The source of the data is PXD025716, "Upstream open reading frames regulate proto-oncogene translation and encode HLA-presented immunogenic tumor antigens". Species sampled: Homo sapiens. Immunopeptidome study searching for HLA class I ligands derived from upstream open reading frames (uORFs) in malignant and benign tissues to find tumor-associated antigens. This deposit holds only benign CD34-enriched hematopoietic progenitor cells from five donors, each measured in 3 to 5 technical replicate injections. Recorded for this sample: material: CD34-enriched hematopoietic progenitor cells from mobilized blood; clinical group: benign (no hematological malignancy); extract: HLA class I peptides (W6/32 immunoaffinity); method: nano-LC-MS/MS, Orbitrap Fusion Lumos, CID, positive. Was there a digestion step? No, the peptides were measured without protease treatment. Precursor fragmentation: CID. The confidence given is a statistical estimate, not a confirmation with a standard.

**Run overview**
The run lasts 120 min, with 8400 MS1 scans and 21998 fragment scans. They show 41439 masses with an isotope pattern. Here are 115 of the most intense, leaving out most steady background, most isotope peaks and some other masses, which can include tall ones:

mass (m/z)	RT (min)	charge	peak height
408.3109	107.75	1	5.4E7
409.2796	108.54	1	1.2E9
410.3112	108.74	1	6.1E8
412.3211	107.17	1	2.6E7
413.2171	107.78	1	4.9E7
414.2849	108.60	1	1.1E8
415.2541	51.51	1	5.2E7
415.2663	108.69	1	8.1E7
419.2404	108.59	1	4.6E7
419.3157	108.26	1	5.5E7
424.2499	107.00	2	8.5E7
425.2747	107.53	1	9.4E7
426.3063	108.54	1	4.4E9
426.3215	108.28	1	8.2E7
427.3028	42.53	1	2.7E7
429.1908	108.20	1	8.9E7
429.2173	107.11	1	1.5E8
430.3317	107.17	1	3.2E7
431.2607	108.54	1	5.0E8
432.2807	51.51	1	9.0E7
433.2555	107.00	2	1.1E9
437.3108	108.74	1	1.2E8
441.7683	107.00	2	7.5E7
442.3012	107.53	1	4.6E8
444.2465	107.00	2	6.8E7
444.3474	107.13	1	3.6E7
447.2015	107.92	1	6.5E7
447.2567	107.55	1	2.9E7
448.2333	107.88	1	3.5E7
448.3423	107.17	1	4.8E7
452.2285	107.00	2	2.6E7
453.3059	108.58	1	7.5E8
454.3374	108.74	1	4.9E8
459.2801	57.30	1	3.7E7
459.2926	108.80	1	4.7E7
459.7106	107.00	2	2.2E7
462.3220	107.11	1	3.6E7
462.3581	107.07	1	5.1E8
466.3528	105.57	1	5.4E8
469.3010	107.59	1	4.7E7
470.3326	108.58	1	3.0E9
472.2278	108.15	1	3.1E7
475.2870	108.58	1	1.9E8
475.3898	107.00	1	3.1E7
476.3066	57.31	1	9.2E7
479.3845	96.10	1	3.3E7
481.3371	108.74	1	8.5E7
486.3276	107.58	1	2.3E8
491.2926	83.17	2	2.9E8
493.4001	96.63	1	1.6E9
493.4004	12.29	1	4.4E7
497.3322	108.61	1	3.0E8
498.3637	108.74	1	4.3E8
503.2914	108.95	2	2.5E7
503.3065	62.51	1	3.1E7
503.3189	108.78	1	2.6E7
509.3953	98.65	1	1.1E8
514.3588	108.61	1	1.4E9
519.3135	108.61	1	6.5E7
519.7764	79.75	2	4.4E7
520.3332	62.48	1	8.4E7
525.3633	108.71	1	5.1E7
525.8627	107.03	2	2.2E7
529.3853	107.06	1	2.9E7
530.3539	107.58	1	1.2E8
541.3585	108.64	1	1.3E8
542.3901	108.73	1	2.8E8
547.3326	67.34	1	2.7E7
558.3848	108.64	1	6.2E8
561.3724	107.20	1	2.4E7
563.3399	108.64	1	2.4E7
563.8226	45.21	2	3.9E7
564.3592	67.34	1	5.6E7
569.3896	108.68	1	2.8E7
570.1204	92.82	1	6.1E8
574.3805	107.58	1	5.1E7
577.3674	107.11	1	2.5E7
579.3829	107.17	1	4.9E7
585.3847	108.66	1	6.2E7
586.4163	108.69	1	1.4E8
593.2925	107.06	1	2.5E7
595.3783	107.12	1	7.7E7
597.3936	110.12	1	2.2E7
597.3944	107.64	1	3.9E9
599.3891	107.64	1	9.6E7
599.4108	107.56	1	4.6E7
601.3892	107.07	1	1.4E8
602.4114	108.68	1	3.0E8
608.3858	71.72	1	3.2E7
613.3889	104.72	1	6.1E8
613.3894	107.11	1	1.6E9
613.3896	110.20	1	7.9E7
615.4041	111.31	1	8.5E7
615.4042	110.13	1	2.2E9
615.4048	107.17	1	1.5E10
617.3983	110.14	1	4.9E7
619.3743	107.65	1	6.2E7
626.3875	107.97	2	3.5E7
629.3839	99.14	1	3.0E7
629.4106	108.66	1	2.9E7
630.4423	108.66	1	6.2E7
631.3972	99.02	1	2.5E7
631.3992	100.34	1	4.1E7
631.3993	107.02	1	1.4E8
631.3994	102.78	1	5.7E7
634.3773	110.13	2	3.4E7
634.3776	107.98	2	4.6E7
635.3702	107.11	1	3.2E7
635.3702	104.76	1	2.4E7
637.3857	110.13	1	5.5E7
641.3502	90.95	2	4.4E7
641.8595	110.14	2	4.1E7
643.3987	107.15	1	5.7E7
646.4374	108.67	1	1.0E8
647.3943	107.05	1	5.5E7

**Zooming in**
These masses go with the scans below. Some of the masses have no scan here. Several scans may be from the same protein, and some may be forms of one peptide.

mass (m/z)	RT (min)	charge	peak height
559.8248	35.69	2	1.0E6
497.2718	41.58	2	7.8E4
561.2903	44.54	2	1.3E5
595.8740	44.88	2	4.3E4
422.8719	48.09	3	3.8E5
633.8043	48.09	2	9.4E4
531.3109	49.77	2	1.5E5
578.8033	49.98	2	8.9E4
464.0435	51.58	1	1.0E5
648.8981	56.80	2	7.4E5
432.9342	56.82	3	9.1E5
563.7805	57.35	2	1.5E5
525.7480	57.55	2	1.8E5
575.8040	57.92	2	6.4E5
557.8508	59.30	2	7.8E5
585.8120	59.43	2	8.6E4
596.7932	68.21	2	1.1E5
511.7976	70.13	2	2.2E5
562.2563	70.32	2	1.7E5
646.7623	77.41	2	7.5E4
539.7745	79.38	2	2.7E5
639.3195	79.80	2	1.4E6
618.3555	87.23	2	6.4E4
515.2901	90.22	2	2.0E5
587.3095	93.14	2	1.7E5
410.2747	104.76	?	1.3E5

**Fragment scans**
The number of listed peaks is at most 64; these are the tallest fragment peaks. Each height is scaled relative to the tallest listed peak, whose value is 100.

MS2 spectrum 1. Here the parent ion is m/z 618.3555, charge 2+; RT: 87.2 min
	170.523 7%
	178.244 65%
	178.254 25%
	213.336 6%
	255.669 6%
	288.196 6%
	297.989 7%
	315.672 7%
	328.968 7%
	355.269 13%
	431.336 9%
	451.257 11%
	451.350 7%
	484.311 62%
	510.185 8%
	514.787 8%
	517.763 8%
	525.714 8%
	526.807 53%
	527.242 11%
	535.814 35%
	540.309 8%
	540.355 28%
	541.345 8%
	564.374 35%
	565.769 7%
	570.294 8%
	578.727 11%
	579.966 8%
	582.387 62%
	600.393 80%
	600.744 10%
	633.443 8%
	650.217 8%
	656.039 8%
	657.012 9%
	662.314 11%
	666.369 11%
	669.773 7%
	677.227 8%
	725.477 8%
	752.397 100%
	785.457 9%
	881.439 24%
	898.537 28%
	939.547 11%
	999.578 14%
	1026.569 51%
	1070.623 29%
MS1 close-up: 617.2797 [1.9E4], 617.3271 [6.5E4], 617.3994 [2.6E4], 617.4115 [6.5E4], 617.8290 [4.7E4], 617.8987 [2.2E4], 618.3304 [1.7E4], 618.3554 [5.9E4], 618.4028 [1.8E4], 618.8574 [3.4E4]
Candidate sequences:
1) KLIEPGFLTAF	0.99
Annotation:
355.269 → b3
451.257 → y4
484.311 → b4
526.807 → b10-H2O++
535.814 → b10++
752.397 → y7
785.457 → b7
881.439 → y8
898.537 → b8
999.578 → b9
1070.623 → b10

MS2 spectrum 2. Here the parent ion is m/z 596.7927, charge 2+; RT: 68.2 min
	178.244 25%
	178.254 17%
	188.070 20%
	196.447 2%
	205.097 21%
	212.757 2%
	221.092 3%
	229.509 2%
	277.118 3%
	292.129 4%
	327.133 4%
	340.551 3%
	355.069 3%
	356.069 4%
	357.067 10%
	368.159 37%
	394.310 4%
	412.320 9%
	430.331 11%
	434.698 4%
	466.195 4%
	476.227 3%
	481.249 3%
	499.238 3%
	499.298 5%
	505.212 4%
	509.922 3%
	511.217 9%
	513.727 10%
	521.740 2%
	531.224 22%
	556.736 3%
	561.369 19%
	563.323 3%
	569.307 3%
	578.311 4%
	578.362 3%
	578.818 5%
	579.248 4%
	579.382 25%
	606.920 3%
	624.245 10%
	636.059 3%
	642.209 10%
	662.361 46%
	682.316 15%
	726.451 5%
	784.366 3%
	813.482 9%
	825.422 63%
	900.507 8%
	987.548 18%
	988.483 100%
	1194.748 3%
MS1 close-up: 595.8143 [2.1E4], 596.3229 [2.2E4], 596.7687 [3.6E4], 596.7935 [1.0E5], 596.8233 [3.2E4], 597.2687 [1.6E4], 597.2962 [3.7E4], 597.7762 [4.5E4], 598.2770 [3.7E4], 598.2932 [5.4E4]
Candidate sequences:
1) SAARLYYYW	0.99
Annotation:
205.097 → y1
327.133 → int(YY)
368.159 → y2
499.298 → b5
531.224 → y3
662.361 → b6
825.422 → b7
988.483 → b8

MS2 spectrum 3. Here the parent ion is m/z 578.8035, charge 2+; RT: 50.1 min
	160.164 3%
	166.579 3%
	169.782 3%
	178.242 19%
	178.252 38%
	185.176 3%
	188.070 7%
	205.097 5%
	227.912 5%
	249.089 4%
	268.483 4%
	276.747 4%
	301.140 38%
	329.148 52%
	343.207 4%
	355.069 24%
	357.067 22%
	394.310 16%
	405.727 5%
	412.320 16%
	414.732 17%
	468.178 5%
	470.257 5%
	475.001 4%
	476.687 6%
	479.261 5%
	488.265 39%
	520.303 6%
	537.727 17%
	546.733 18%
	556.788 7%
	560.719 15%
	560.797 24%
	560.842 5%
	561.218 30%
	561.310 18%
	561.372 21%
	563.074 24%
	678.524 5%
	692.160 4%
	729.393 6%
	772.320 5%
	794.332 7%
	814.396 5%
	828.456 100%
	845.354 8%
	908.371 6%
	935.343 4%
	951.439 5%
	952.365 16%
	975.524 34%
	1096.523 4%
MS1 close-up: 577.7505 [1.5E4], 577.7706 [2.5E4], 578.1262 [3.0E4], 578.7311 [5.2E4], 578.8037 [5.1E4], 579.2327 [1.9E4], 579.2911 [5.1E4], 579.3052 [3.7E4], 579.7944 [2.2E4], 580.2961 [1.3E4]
Candidate sequences:
1) RSVPTSTVFY	0.90
Annotation:
329.148 → y2
343.207 → b3
405.727 → b8-H2O++
414.732 → b8++
479.261 → b9-H2O++
488.265 → b9++
729.393 → b7
814.396 → y7
828.456 → b8
975.524 → b9

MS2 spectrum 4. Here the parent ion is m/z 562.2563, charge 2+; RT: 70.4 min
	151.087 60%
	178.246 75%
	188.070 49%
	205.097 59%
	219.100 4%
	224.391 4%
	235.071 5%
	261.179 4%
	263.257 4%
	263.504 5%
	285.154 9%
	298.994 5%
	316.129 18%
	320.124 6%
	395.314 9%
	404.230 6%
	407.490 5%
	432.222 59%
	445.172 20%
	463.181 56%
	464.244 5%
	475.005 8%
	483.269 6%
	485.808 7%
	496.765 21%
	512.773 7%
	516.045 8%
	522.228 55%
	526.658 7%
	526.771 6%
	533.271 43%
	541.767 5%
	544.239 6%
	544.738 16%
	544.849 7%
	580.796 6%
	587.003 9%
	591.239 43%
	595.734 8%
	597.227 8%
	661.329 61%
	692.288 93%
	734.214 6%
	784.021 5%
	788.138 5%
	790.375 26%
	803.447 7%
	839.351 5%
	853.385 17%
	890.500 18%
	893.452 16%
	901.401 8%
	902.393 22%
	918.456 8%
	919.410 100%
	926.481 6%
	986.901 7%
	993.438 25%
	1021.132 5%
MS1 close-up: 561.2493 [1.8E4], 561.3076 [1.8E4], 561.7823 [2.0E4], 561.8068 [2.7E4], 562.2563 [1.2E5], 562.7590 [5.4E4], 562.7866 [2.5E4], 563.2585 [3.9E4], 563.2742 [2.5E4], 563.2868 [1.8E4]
Candidate sequences:
1) AVNFTQEEW	0.99
Annotation:
205.097 → y1
285.154 → b3
316.129 → y2-H2O
404.230 → a4
432.222 → b4
445.172 → y3-H2O
463.181 → y3
533.271 → b5
591.239 → y4
661.329 → b6
692.288 → y5
790.375 → b7
839.351 → y6
901.401 → b8-H2O
902.393 → b8-NH3
919.410 → b8

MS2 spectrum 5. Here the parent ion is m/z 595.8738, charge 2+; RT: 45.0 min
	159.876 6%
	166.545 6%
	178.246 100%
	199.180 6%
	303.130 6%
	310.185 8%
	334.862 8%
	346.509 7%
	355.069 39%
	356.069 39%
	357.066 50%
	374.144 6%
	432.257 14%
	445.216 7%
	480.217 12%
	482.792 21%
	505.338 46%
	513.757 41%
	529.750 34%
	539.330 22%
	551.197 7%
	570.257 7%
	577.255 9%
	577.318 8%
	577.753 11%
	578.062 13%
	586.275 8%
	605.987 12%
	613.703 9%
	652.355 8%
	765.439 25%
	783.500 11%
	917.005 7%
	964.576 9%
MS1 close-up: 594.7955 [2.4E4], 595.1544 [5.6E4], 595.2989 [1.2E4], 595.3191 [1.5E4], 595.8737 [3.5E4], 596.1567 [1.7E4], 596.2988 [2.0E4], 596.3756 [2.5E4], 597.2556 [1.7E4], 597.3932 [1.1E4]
Candidate sequences:
1) ILAKIRWKY	0.95
Annotation:
199.180 → a2
482.792 → y7++
505.338 → b8++
539.330 → y8++
652.355 → y4
765.439 → y5
964.576 → y7

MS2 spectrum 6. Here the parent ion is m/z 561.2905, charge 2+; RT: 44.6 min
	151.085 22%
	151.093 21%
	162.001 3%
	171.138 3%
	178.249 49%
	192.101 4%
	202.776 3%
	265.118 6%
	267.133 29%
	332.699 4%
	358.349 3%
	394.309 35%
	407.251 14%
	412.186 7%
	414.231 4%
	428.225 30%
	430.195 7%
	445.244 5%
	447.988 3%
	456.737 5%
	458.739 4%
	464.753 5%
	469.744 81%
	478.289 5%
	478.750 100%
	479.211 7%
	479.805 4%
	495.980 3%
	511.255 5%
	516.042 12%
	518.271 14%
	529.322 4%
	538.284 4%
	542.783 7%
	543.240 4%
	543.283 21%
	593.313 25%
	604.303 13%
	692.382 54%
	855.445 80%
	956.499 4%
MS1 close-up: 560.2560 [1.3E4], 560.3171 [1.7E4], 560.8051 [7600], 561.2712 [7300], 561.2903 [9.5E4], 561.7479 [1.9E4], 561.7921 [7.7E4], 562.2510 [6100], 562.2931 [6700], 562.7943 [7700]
Candidate sequences:
1) RLHADVYTF	0.99
Annotation:
265.118 → int(YT)
267.133 → y2
407.251 → b3
412.186 → y3-H2O
428.225 → b7++
430.195 → y3
469.744 → b8-H2O++
478.289 → b4
478.750 → b8++
479.211 → int(DVYT)
511.255 → y4-H2O
593.313 → b5
692.382 → b6
855.445 → b7
956.499 → b8

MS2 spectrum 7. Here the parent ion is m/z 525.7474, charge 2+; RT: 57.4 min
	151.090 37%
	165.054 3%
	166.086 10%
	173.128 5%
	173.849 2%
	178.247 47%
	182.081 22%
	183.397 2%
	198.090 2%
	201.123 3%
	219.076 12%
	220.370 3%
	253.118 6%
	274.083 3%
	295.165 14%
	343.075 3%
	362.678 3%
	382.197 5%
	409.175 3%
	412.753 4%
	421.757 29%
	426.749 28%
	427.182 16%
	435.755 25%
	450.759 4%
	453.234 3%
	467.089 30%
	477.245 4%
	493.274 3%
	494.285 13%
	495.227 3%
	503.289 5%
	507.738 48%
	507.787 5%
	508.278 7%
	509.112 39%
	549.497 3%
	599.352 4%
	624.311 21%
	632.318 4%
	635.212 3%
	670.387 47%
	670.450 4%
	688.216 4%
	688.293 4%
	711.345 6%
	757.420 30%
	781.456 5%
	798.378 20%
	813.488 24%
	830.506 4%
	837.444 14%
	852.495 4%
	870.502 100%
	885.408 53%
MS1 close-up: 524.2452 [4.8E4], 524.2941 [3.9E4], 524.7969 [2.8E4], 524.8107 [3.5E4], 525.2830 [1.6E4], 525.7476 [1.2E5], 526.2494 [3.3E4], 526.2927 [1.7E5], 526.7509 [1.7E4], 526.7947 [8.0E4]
Candidate sequences:
1) KSFNFSSSF	0.99
Annotation:
166.086 → y1
253.118 → y2
409.175 → y4-H2O
427.182 → y4
477.245 → b4
624.311 → b5
688.293 → y6
711.345 → b6
798.378 → b7
885.408 → b8
Probable second peptide in the scan: LTDRLASLY/2 at m/z 526.29, with y1 182.081, y2 295.165, y3 382.197, y4 453.234, b5 599.352, b6 670.387, b7 757.420, y7 837.444, b8 870.502

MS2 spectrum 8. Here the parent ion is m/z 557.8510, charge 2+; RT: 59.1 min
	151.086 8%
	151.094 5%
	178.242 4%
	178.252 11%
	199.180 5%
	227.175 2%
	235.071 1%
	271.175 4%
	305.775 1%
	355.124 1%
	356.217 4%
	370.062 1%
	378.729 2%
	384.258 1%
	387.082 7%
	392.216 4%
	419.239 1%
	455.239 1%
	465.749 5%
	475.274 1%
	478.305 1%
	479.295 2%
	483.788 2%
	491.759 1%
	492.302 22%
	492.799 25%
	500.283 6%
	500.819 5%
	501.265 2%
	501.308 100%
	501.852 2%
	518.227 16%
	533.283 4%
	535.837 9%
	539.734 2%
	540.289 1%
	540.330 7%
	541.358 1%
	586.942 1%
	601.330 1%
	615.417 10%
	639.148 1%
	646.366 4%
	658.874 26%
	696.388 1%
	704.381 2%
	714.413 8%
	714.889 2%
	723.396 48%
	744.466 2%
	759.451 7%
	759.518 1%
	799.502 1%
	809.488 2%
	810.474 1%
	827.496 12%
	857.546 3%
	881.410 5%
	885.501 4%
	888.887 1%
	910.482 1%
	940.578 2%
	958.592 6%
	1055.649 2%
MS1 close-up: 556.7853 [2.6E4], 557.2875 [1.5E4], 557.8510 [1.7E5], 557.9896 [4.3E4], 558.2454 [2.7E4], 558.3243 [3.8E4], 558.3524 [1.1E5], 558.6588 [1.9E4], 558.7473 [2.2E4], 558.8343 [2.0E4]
Candidate sequences:
1) RTLETLIRL	0.99
Annotation:
271.175 → y2-NH3
384.258 → y3-NH3
483.788 → b8-NH3++
492.302 → b8++
500.283 → b4
601.330 → b5
615.417 → y5
714.413 → b6
744.466 → y6
799.502 → a7
809.488 → b7-H2O
810.474 → b7-NH3
827.496 → b7
857.546 → y7
940.578 → y8-H2O
958.592 → y8

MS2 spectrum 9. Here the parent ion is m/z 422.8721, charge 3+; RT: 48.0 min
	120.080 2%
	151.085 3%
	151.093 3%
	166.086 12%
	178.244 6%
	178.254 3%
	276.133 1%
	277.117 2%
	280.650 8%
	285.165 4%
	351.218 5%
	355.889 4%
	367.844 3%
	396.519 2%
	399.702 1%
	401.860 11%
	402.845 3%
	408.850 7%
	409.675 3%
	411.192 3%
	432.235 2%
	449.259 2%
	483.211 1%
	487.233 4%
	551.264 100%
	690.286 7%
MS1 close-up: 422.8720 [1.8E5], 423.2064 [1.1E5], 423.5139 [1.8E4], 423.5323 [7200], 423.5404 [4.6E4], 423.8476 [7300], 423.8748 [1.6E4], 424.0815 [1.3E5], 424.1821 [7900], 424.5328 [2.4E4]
Candidate sequences:
1) RQFQEHFQF	0.99
Annotation:
120.080 → immonium F
166.086 → y1
276.133 → y2-H2O
277.117 → y2-NH3
280.650 → b4++
285.165 → b2
409.675 → y6-NH3++
432.235 → b3
483.211 → y7-NH3++
487.233 → b7++
551.264 → b8++
690.286 → y5-NH3

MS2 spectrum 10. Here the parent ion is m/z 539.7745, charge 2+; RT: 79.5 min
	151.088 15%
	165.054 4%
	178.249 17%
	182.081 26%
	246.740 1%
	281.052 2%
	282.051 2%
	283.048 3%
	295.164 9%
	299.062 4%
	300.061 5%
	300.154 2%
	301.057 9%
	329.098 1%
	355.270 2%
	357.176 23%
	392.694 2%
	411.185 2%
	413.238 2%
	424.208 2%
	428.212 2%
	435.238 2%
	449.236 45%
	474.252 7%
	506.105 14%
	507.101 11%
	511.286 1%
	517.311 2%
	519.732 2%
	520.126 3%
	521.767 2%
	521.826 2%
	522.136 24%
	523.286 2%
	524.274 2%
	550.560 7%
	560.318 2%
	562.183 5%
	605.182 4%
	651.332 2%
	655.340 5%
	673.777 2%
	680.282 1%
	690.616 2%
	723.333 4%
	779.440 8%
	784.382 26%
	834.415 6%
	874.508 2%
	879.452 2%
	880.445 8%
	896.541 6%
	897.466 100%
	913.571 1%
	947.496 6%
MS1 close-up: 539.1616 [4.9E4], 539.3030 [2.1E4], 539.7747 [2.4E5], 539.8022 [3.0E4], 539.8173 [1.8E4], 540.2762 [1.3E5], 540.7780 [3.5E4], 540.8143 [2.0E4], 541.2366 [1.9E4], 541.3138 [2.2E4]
Candidate sequences:
1) QADLINELY	0.98
Annotation:
182.081 → y1
295.164 → y2
300.154 → int(ADL)
357.176 → int(INE)
411.185 → b4-NH3
413.238 → int(ADLI)
424.208 → y3
428.212 → b4
523.286 → b5-H2O
524.274 → b5-NH3
651.332 → y5
655.340 → b6
784.382 → b7
879.452 → y7
880.445 → b8-NH3
897.466 → b8

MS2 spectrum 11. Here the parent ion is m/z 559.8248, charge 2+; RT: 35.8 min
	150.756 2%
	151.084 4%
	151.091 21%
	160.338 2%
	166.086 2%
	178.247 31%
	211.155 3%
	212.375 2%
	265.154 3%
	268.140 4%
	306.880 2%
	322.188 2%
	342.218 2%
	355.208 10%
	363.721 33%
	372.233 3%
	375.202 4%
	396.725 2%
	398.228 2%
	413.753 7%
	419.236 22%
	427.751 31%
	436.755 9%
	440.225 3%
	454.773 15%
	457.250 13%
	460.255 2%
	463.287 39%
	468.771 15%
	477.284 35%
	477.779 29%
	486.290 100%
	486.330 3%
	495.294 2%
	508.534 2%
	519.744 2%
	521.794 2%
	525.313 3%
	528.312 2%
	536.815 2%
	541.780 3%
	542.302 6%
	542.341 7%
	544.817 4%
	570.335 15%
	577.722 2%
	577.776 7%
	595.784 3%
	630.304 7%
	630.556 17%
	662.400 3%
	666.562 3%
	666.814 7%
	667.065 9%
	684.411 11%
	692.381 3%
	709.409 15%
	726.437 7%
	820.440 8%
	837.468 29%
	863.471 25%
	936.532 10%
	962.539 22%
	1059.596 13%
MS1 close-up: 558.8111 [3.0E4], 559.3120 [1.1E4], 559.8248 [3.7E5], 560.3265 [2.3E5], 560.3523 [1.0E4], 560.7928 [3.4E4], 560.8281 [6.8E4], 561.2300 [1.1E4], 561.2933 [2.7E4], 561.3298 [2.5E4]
Candidate sequences:
1) RVSNIRQVF	0.99
Annotation:
166.086 → y1
265.154 → y2
355.208 → b6-NH3++
363.721 → b6++
375.202 → y3-H2O
419.236 → b7-NH3++
427.751 → b7++
440.225 → b4-NH3
457.250 → b4
468.771 → b8-NH3++
477.284 → b8++
542.341 → a5
570.335 → b5
662.400 → y5
709.409 → b6-NH3
726.437 → b6
837.468 → b7-NH3
863.471 → y7
936.532 → b8-NH3
962.539 → y8

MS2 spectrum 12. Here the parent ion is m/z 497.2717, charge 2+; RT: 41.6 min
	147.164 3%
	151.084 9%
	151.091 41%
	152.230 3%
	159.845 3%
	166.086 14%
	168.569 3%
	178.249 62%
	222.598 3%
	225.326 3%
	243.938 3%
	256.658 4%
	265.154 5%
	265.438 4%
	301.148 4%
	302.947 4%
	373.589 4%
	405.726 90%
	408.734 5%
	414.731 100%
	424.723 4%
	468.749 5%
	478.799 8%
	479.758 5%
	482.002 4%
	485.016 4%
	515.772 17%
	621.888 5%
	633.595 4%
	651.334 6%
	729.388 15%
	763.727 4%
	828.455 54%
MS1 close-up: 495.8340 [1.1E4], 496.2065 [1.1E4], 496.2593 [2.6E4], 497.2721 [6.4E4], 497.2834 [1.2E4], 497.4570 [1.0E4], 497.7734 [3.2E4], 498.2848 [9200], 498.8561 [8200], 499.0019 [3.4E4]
Against scan 3, the neutral mass is about 163.06 Da lighter. Recurring here: that scan's b7, b8 and b8++. Moved by the same mass: that scan's y2 to 166.086 (y1 here), y7 to 651.334 (y6 here).
Candidate sequences:
1) RSVPTSTVF	0.90
Annotation:
166.086 → y1
265.154 → y2
405.726 → b8-H2O++
414.731 → b8++
651.334 → y6
729.388 → b7
828.455 → b8

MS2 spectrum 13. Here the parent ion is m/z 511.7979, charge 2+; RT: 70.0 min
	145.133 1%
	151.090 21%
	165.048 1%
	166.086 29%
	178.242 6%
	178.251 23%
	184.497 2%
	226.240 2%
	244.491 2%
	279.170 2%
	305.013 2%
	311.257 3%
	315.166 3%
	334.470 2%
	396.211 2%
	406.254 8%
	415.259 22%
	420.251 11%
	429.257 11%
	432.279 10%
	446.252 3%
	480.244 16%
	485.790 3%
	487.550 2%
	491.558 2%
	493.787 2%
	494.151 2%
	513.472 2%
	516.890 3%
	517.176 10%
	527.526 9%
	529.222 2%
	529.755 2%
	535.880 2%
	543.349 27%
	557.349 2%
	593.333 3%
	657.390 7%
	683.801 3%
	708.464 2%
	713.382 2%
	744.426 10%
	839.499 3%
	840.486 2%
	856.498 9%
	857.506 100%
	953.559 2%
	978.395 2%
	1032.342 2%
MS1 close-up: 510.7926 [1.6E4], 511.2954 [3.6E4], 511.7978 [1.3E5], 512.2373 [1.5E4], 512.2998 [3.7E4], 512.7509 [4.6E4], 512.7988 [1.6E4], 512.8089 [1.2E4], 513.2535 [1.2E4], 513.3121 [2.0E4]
Candidate sequences:
1) KSTLINSLF	0.99
Annotation:
166.086 → y1
279.170 → y2
315.166 → int(INS)
420.251 → b8-H2O++
429.257 → b8++
480.244 → y4
543.349 → b5
593.333 → y5
657.390 → b6
744.426 → b7
839.499 → b8-H2O
840.486 → b8-NH3
857.506 → b8

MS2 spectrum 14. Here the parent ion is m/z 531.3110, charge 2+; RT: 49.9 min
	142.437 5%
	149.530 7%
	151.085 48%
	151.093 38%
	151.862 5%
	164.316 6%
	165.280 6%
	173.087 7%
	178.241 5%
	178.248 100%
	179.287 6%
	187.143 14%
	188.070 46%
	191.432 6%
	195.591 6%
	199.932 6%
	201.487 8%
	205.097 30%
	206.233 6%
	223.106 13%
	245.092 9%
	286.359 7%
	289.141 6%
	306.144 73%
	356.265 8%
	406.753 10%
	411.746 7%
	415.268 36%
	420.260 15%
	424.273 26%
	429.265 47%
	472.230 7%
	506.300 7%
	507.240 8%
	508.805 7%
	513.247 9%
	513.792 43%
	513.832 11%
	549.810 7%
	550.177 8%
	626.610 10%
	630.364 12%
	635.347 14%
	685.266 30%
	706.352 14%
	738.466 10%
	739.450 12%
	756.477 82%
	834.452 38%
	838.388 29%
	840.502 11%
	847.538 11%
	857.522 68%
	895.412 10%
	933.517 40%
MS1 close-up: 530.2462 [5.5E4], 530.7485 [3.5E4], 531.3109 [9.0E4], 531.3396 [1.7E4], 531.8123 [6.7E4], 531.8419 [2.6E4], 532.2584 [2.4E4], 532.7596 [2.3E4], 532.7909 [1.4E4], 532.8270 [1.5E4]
Candidate sequences:
1) KVKGPFVTW	0.99
Annotation:
205.097 → y1
306.144 → y2
356.265 → b3
420.260 → b8-H2O++
429.265 → b8++
706.352 → y6
738.466 → b7-H2O
739.450 → b7-NH3
756.477 → b7
834.452 → y7
840.502 → b8-NH3
857.522 → b8
933.517 → y8

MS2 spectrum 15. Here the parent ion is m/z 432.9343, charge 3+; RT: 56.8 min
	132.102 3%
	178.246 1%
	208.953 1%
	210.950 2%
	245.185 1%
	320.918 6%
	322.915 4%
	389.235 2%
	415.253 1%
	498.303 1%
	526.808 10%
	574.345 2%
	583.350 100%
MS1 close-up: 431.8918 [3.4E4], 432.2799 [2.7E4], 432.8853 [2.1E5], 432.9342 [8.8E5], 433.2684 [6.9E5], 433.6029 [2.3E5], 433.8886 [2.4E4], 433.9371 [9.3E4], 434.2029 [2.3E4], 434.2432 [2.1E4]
Candidate sequences:
1) RVLEKPESLLL	0.90
Annotation:
132.102 → y1
245.185 → y2
498.303 → b4
526.808 → b9++
574.345 → y5
583.350 → b10++

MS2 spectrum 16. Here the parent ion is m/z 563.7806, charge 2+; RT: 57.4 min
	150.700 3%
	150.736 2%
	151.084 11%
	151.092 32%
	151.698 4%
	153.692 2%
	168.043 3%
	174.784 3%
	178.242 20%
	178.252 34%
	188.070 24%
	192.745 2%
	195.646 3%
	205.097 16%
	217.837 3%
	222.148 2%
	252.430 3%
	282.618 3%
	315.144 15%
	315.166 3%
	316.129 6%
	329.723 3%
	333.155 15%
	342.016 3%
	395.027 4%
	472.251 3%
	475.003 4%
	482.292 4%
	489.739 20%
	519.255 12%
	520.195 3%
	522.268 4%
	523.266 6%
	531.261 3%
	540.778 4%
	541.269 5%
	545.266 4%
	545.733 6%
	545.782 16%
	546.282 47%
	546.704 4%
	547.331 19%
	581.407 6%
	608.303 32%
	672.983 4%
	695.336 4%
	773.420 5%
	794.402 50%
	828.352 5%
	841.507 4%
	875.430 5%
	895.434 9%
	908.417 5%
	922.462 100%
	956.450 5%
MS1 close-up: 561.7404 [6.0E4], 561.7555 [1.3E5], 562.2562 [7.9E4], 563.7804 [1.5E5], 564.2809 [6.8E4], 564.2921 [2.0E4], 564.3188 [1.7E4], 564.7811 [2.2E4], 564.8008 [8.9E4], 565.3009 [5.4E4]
Candidate sequences:
1) KTSSGFSVQW	0.90
Annotation:
205.097 → y1
315.144 → y2-H2O
315.166 → int(SVQ)
316.129 → y2-NH3
333.155 → y2
519.255 → y4
608.303 → b6
695.336 → b7
794.402 → b8
922.462 → b9

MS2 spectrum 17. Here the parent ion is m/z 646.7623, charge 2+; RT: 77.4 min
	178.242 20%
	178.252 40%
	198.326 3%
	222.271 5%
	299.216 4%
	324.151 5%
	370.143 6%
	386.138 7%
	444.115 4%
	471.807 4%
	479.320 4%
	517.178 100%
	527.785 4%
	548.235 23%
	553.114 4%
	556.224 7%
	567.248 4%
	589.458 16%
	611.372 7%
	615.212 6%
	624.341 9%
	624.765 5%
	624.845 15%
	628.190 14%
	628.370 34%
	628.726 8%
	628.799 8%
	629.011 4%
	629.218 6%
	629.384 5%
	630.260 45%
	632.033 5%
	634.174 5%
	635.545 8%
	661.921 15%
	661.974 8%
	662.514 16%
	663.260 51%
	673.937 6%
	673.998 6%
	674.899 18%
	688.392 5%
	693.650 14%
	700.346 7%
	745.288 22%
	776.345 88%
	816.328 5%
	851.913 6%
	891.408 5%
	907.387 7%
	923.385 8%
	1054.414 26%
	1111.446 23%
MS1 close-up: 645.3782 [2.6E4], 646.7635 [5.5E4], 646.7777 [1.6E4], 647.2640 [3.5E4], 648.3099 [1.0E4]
Candidate sequences:
1) PTDYADIMM(ox)GY	0.80
2) PTDYADIM(ox)MGY	0.20
Localization is not certain.
Annotation for the first candidate:
386.138 → y3
517.178 → y4
548.235 → b5
630.260 → y5
663.260 → b6
745.288 → y6
776.345 → b7
816.328 → y7
907.387 → b8
1054.414 → b9
1111.446 → b10

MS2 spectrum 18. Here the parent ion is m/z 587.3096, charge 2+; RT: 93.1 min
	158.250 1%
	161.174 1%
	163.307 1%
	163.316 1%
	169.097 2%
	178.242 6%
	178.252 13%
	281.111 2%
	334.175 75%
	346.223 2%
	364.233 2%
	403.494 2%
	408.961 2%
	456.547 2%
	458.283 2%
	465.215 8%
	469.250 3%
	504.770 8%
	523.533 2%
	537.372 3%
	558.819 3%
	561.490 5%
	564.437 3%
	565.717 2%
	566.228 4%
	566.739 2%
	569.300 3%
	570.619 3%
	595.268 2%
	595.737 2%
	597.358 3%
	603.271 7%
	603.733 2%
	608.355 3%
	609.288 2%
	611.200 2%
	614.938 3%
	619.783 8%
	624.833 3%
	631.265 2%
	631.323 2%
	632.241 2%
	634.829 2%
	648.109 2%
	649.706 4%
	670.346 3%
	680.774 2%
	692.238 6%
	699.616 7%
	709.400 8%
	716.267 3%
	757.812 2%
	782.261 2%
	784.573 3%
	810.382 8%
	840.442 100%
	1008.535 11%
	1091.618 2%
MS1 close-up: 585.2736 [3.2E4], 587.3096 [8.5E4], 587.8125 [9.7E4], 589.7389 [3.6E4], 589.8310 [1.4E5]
Candidate sequences:
1) HILPFTMPAF	0.99
Annotation:
169.097 → int(PA)
334.175 → y3
346.223 → b3-H2O
364.233 → b3
465.215 → y4
469.250 → b8++
504.770 → b9++
608.355 → b5
709.400 → b6
810.382 → y7
840.442 → b7
1008.535 → b9

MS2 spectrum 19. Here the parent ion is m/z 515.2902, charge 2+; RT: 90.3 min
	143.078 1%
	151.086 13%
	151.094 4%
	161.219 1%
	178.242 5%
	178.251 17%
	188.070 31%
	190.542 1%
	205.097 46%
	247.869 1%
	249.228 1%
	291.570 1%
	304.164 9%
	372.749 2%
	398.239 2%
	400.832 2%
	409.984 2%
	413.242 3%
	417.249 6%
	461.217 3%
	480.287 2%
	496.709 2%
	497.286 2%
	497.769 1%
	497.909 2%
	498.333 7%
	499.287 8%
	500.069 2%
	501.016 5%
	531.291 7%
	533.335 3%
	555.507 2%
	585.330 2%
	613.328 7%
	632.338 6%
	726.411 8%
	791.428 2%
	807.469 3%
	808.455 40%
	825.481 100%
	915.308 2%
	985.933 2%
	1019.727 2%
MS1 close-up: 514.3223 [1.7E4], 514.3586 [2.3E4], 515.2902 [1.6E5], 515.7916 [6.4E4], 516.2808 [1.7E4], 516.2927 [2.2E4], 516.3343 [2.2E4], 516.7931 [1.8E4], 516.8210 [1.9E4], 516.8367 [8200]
Candidate sequences:
1) VANLTNLVW	0.99
Annotation:
205.097 → y1
304.164 → y2
398.239 → b4
417.249 → y3
499.287 → b5
531.291 → y4
585.330 → a6
613.328 → b6
632.338 → y5
726.411 → b7
807.469 → b8-H2O
808.455 → b8-NH3
825.481 → b8

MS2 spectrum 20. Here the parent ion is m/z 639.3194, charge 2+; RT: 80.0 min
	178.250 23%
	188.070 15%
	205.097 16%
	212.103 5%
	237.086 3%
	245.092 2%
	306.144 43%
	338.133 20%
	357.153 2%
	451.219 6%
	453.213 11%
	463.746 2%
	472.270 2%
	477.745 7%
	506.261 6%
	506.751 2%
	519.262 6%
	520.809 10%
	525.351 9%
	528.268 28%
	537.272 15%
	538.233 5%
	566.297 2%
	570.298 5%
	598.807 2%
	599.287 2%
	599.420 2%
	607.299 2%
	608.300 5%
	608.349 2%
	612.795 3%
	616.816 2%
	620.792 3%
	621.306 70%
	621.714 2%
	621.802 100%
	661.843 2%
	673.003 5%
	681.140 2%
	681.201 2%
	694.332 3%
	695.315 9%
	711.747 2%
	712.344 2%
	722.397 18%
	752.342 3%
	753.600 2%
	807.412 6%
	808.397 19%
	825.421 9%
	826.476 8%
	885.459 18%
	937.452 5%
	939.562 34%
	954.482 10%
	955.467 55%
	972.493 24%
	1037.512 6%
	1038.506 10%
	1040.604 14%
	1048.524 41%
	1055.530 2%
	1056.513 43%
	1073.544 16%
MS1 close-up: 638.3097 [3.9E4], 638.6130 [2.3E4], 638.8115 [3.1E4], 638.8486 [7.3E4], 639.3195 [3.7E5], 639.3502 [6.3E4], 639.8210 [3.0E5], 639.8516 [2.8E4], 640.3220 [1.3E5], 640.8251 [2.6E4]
Candidate sequences:
1) QTYYRIFTW	0.99
Annotation:
205.097 → y1
212.103 → b2-H2O
306.144 → y2
453.213 → y3
477.745 → b7-H2O++
528.268 → b8-H2O++
537.272 → b8++
538.233 → b4-H2O
566.297 → y4
694.332 → b5-H2O
695.315 → b5-NH3
712.344 → b5
722.397 → y5
807.412 → b6-H2O
808.397 → b6-NH3
825.421 → b6
885.459 → y6
954.482 → b7-H2O
955.467 → b7-NH3
972.493 → b7
1048.524 → y7
1055.530 → b8-H2O
1056.513 → b8-NH3
1073.544 → b8

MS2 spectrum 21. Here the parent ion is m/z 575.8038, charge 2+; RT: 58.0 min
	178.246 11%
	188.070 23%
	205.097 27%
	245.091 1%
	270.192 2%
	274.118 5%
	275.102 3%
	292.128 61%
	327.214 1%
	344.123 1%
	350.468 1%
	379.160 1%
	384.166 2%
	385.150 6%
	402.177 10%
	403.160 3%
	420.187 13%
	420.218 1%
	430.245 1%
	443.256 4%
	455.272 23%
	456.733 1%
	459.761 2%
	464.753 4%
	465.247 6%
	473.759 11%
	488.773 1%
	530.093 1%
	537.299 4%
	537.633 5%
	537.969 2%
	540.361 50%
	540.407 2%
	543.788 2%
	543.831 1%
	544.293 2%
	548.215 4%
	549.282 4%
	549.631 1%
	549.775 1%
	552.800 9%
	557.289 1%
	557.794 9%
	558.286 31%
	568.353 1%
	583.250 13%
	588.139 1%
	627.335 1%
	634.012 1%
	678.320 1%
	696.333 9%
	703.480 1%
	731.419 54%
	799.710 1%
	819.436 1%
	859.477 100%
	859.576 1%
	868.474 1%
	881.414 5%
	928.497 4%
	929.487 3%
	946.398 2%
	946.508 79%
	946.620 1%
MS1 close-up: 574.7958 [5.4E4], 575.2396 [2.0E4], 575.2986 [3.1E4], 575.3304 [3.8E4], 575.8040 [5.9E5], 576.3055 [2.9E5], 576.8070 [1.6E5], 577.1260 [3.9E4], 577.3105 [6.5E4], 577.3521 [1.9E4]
Candidate sequences:
1) RLGQIYQSW	0.99
Annotation:
205.097 → y1
270.192 → b2
274.118 → y2-H2O
292.128 → y2
327.214 → b3
379.160 → int(YQS)
402.177 → y3-H2O
403.160 → y3-NH3
420.187 → y3
430.245 → b7++
455.272 → b4
464.753 → b8-H2O++
465.247 → b8-NH3++
473.759 → b8++
540.361 → a5
568.353 → b5
583.250 → y4
678.320 → y5-H2O
696.333 → y5
731.419 → b6
859.477 → b7
881.414 → y7
928.497 → b8-H2O
929.487 → b8-NH3
946.508 → b8

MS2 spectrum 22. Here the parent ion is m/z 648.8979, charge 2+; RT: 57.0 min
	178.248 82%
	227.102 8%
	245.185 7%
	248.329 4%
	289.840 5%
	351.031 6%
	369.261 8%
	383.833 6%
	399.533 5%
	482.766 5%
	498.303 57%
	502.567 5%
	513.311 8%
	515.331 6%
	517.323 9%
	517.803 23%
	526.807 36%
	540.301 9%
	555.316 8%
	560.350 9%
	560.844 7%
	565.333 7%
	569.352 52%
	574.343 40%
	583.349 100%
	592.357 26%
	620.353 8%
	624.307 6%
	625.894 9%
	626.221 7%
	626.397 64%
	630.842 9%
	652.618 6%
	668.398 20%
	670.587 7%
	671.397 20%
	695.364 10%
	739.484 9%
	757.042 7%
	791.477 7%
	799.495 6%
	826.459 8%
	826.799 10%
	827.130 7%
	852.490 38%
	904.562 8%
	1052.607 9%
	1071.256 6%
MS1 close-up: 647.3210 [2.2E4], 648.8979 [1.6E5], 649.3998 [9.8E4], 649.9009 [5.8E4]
The same neutral mass as scan 15, in a different charge state and at about the same time. Shared peaks include that scan's b4, b9++, b10++, y2 and y5.
Candidate sequences:
1) RVLEKPESLLL	0.99
Annotation:
227.102 → int(PE)
245.185 → y2
369.261 → b3
498.303 → b4
517.803 → b9-H2O++
526.807 → b9++
540.301 → int(PESLL)
574.343 → y5
583.349 → b10++
626.397 → b5
671.397 → y6
799.495 → y7
852.490 → b7
1052.607 → b9

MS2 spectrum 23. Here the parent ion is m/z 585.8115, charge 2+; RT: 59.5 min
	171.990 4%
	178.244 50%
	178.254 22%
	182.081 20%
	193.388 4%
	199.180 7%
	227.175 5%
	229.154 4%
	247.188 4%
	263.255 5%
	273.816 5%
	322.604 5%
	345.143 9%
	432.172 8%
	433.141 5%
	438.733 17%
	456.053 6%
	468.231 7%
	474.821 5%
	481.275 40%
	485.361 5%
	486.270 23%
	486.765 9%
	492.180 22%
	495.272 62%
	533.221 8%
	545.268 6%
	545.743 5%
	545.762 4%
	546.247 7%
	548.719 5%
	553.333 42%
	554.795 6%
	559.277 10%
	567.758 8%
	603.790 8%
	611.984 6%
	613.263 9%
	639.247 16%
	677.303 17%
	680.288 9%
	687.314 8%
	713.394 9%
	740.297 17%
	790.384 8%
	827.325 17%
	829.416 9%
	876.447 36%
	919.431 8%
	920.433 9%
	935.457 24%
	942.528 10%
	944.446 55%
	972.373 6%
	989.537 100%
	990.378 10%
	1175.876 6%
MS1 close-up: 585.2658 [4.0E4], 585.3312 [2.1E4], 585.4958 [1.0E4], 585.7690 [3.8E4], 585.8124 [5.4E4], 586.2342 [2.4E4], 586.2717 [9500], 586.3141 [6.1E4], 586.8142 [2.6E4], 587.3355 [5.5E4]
Candidate sequences:
1) LLDTNRYLY	0.99
Annotation:
182.081 → y1
199.180 → a2
227.175 → b2
438.733 → b7++
486.270 → b8-H2O++
486.765 → b8-NH3++
495.272 → b8++
713.394 → b6
829.416 → y6
876.447 → b7
944.446 → y7
989.537 → b8
Probable second peptide in the scan: SSEQTFM(ox)YY/2 at m/z 586.23, with y2 345.143, b4 432.172, y3 492.180, b5 533.221, y4 639.247, b6 680.288, y5 740.297, b7 827.325, b8 990.378

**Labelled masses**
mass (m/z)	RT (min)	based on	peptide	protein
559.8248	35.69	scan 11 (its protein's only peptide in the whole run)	RVSNIRQVF	ATG16L2 (rests on one peptide)
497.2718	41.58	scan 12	RSVPTSTVF	TKT
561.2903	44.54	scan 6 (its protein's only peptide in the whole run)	RLHADVYTF	PTCD3 (rests on one peptide)
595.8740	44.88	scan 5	ILAKIRWKY	SMARCA2 (or a close relative)
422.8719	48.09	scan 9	RQFQEHFQF	ZC3H7B
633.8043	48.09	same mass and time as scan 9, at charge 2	RQFQEHFQF	ZC3H7B
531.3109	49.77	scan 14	KVKGPFVTW	GTF3C1
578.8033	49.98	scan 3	RSVPTSTVFY	TKT
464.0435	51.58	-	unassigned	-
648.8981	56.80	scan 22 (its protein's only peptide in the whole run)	RVLEKPESLLL	TJAP1 (rests on one peptide)
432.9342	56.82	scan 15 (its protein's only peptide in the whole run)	RVLEKPESLLL	TJAP1 (rests on one peptide)
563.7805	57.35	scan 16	KTSSGFSVQW	NIPBL
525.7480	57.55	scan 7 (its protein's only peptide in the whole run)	KSFNFSSSF	ZNF491 (rests on one peptide)
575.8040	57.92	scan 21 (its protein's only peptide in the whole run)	RLGQIYQSW	RER1 (rests on one peptide)
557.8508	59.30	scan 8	RTLETLIRL	MCM3
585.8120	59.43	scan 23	LLDTNRYLY	GID8
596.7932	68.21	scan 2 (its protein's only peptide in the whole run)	SAARLYYYW	APOBEC3F (or a close relative) (rests on one peptide)
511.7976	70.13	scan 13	KSTLINSLF	SEPTIN2 (or a close relative)
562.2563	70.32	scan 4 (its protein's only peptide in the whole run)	AVNFTQEEW	ZNF124 (or a close relative) (rests on one peptide)
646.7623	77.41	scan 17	PTDYADIMM(ox)GY (site uncertain)	ZC3H7B
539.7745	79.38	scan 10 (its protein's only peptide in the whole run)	QADLINELY	USP47 (rests on one peptide)
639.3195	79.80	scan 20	QTYYRIFTW	GTF3C1
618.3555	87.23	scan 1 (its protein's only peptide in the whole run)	KLIEPGFLTAF	DMC1 (rests on one peptide)
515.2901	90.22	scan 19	VANLTNLVW	SMARCA2
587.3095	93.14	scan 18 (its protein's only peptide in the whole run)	HILPFTMPAF	FDXACB1 (rests on one peptide)
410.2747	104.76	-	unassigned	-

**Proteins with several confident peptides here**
- Scans 3 and 12: 2 peptides of Transketolase (TKT, P29401). These scans cover residues 438-447 of its 623 residues.
- Scans 5 and 19: 2 peptides of SWI/SNF-related matrix-associated actin-dependent regulator of chromatin subfamily A member 2 (SMARCA2, P51531). These scans cover residues 537-545 and 839-847 of its 1590 residues. 1 of the peptides could also come from a close relative.
- Scans 9 and 17: 2 peptides of Zinc finger CCCH domain-containing protein 7B (ZC3H7B, Q9UGR2). These scans cover residues 606-614 and 832-842 of its 977 residues.
- Scans 14 and 20: 2 peptides of General transcription factor 3C polypeptide 1 (GTF3C1, Q12789). These scans cover residues 1286-1294 and 1505-1513 of its 2109 residues.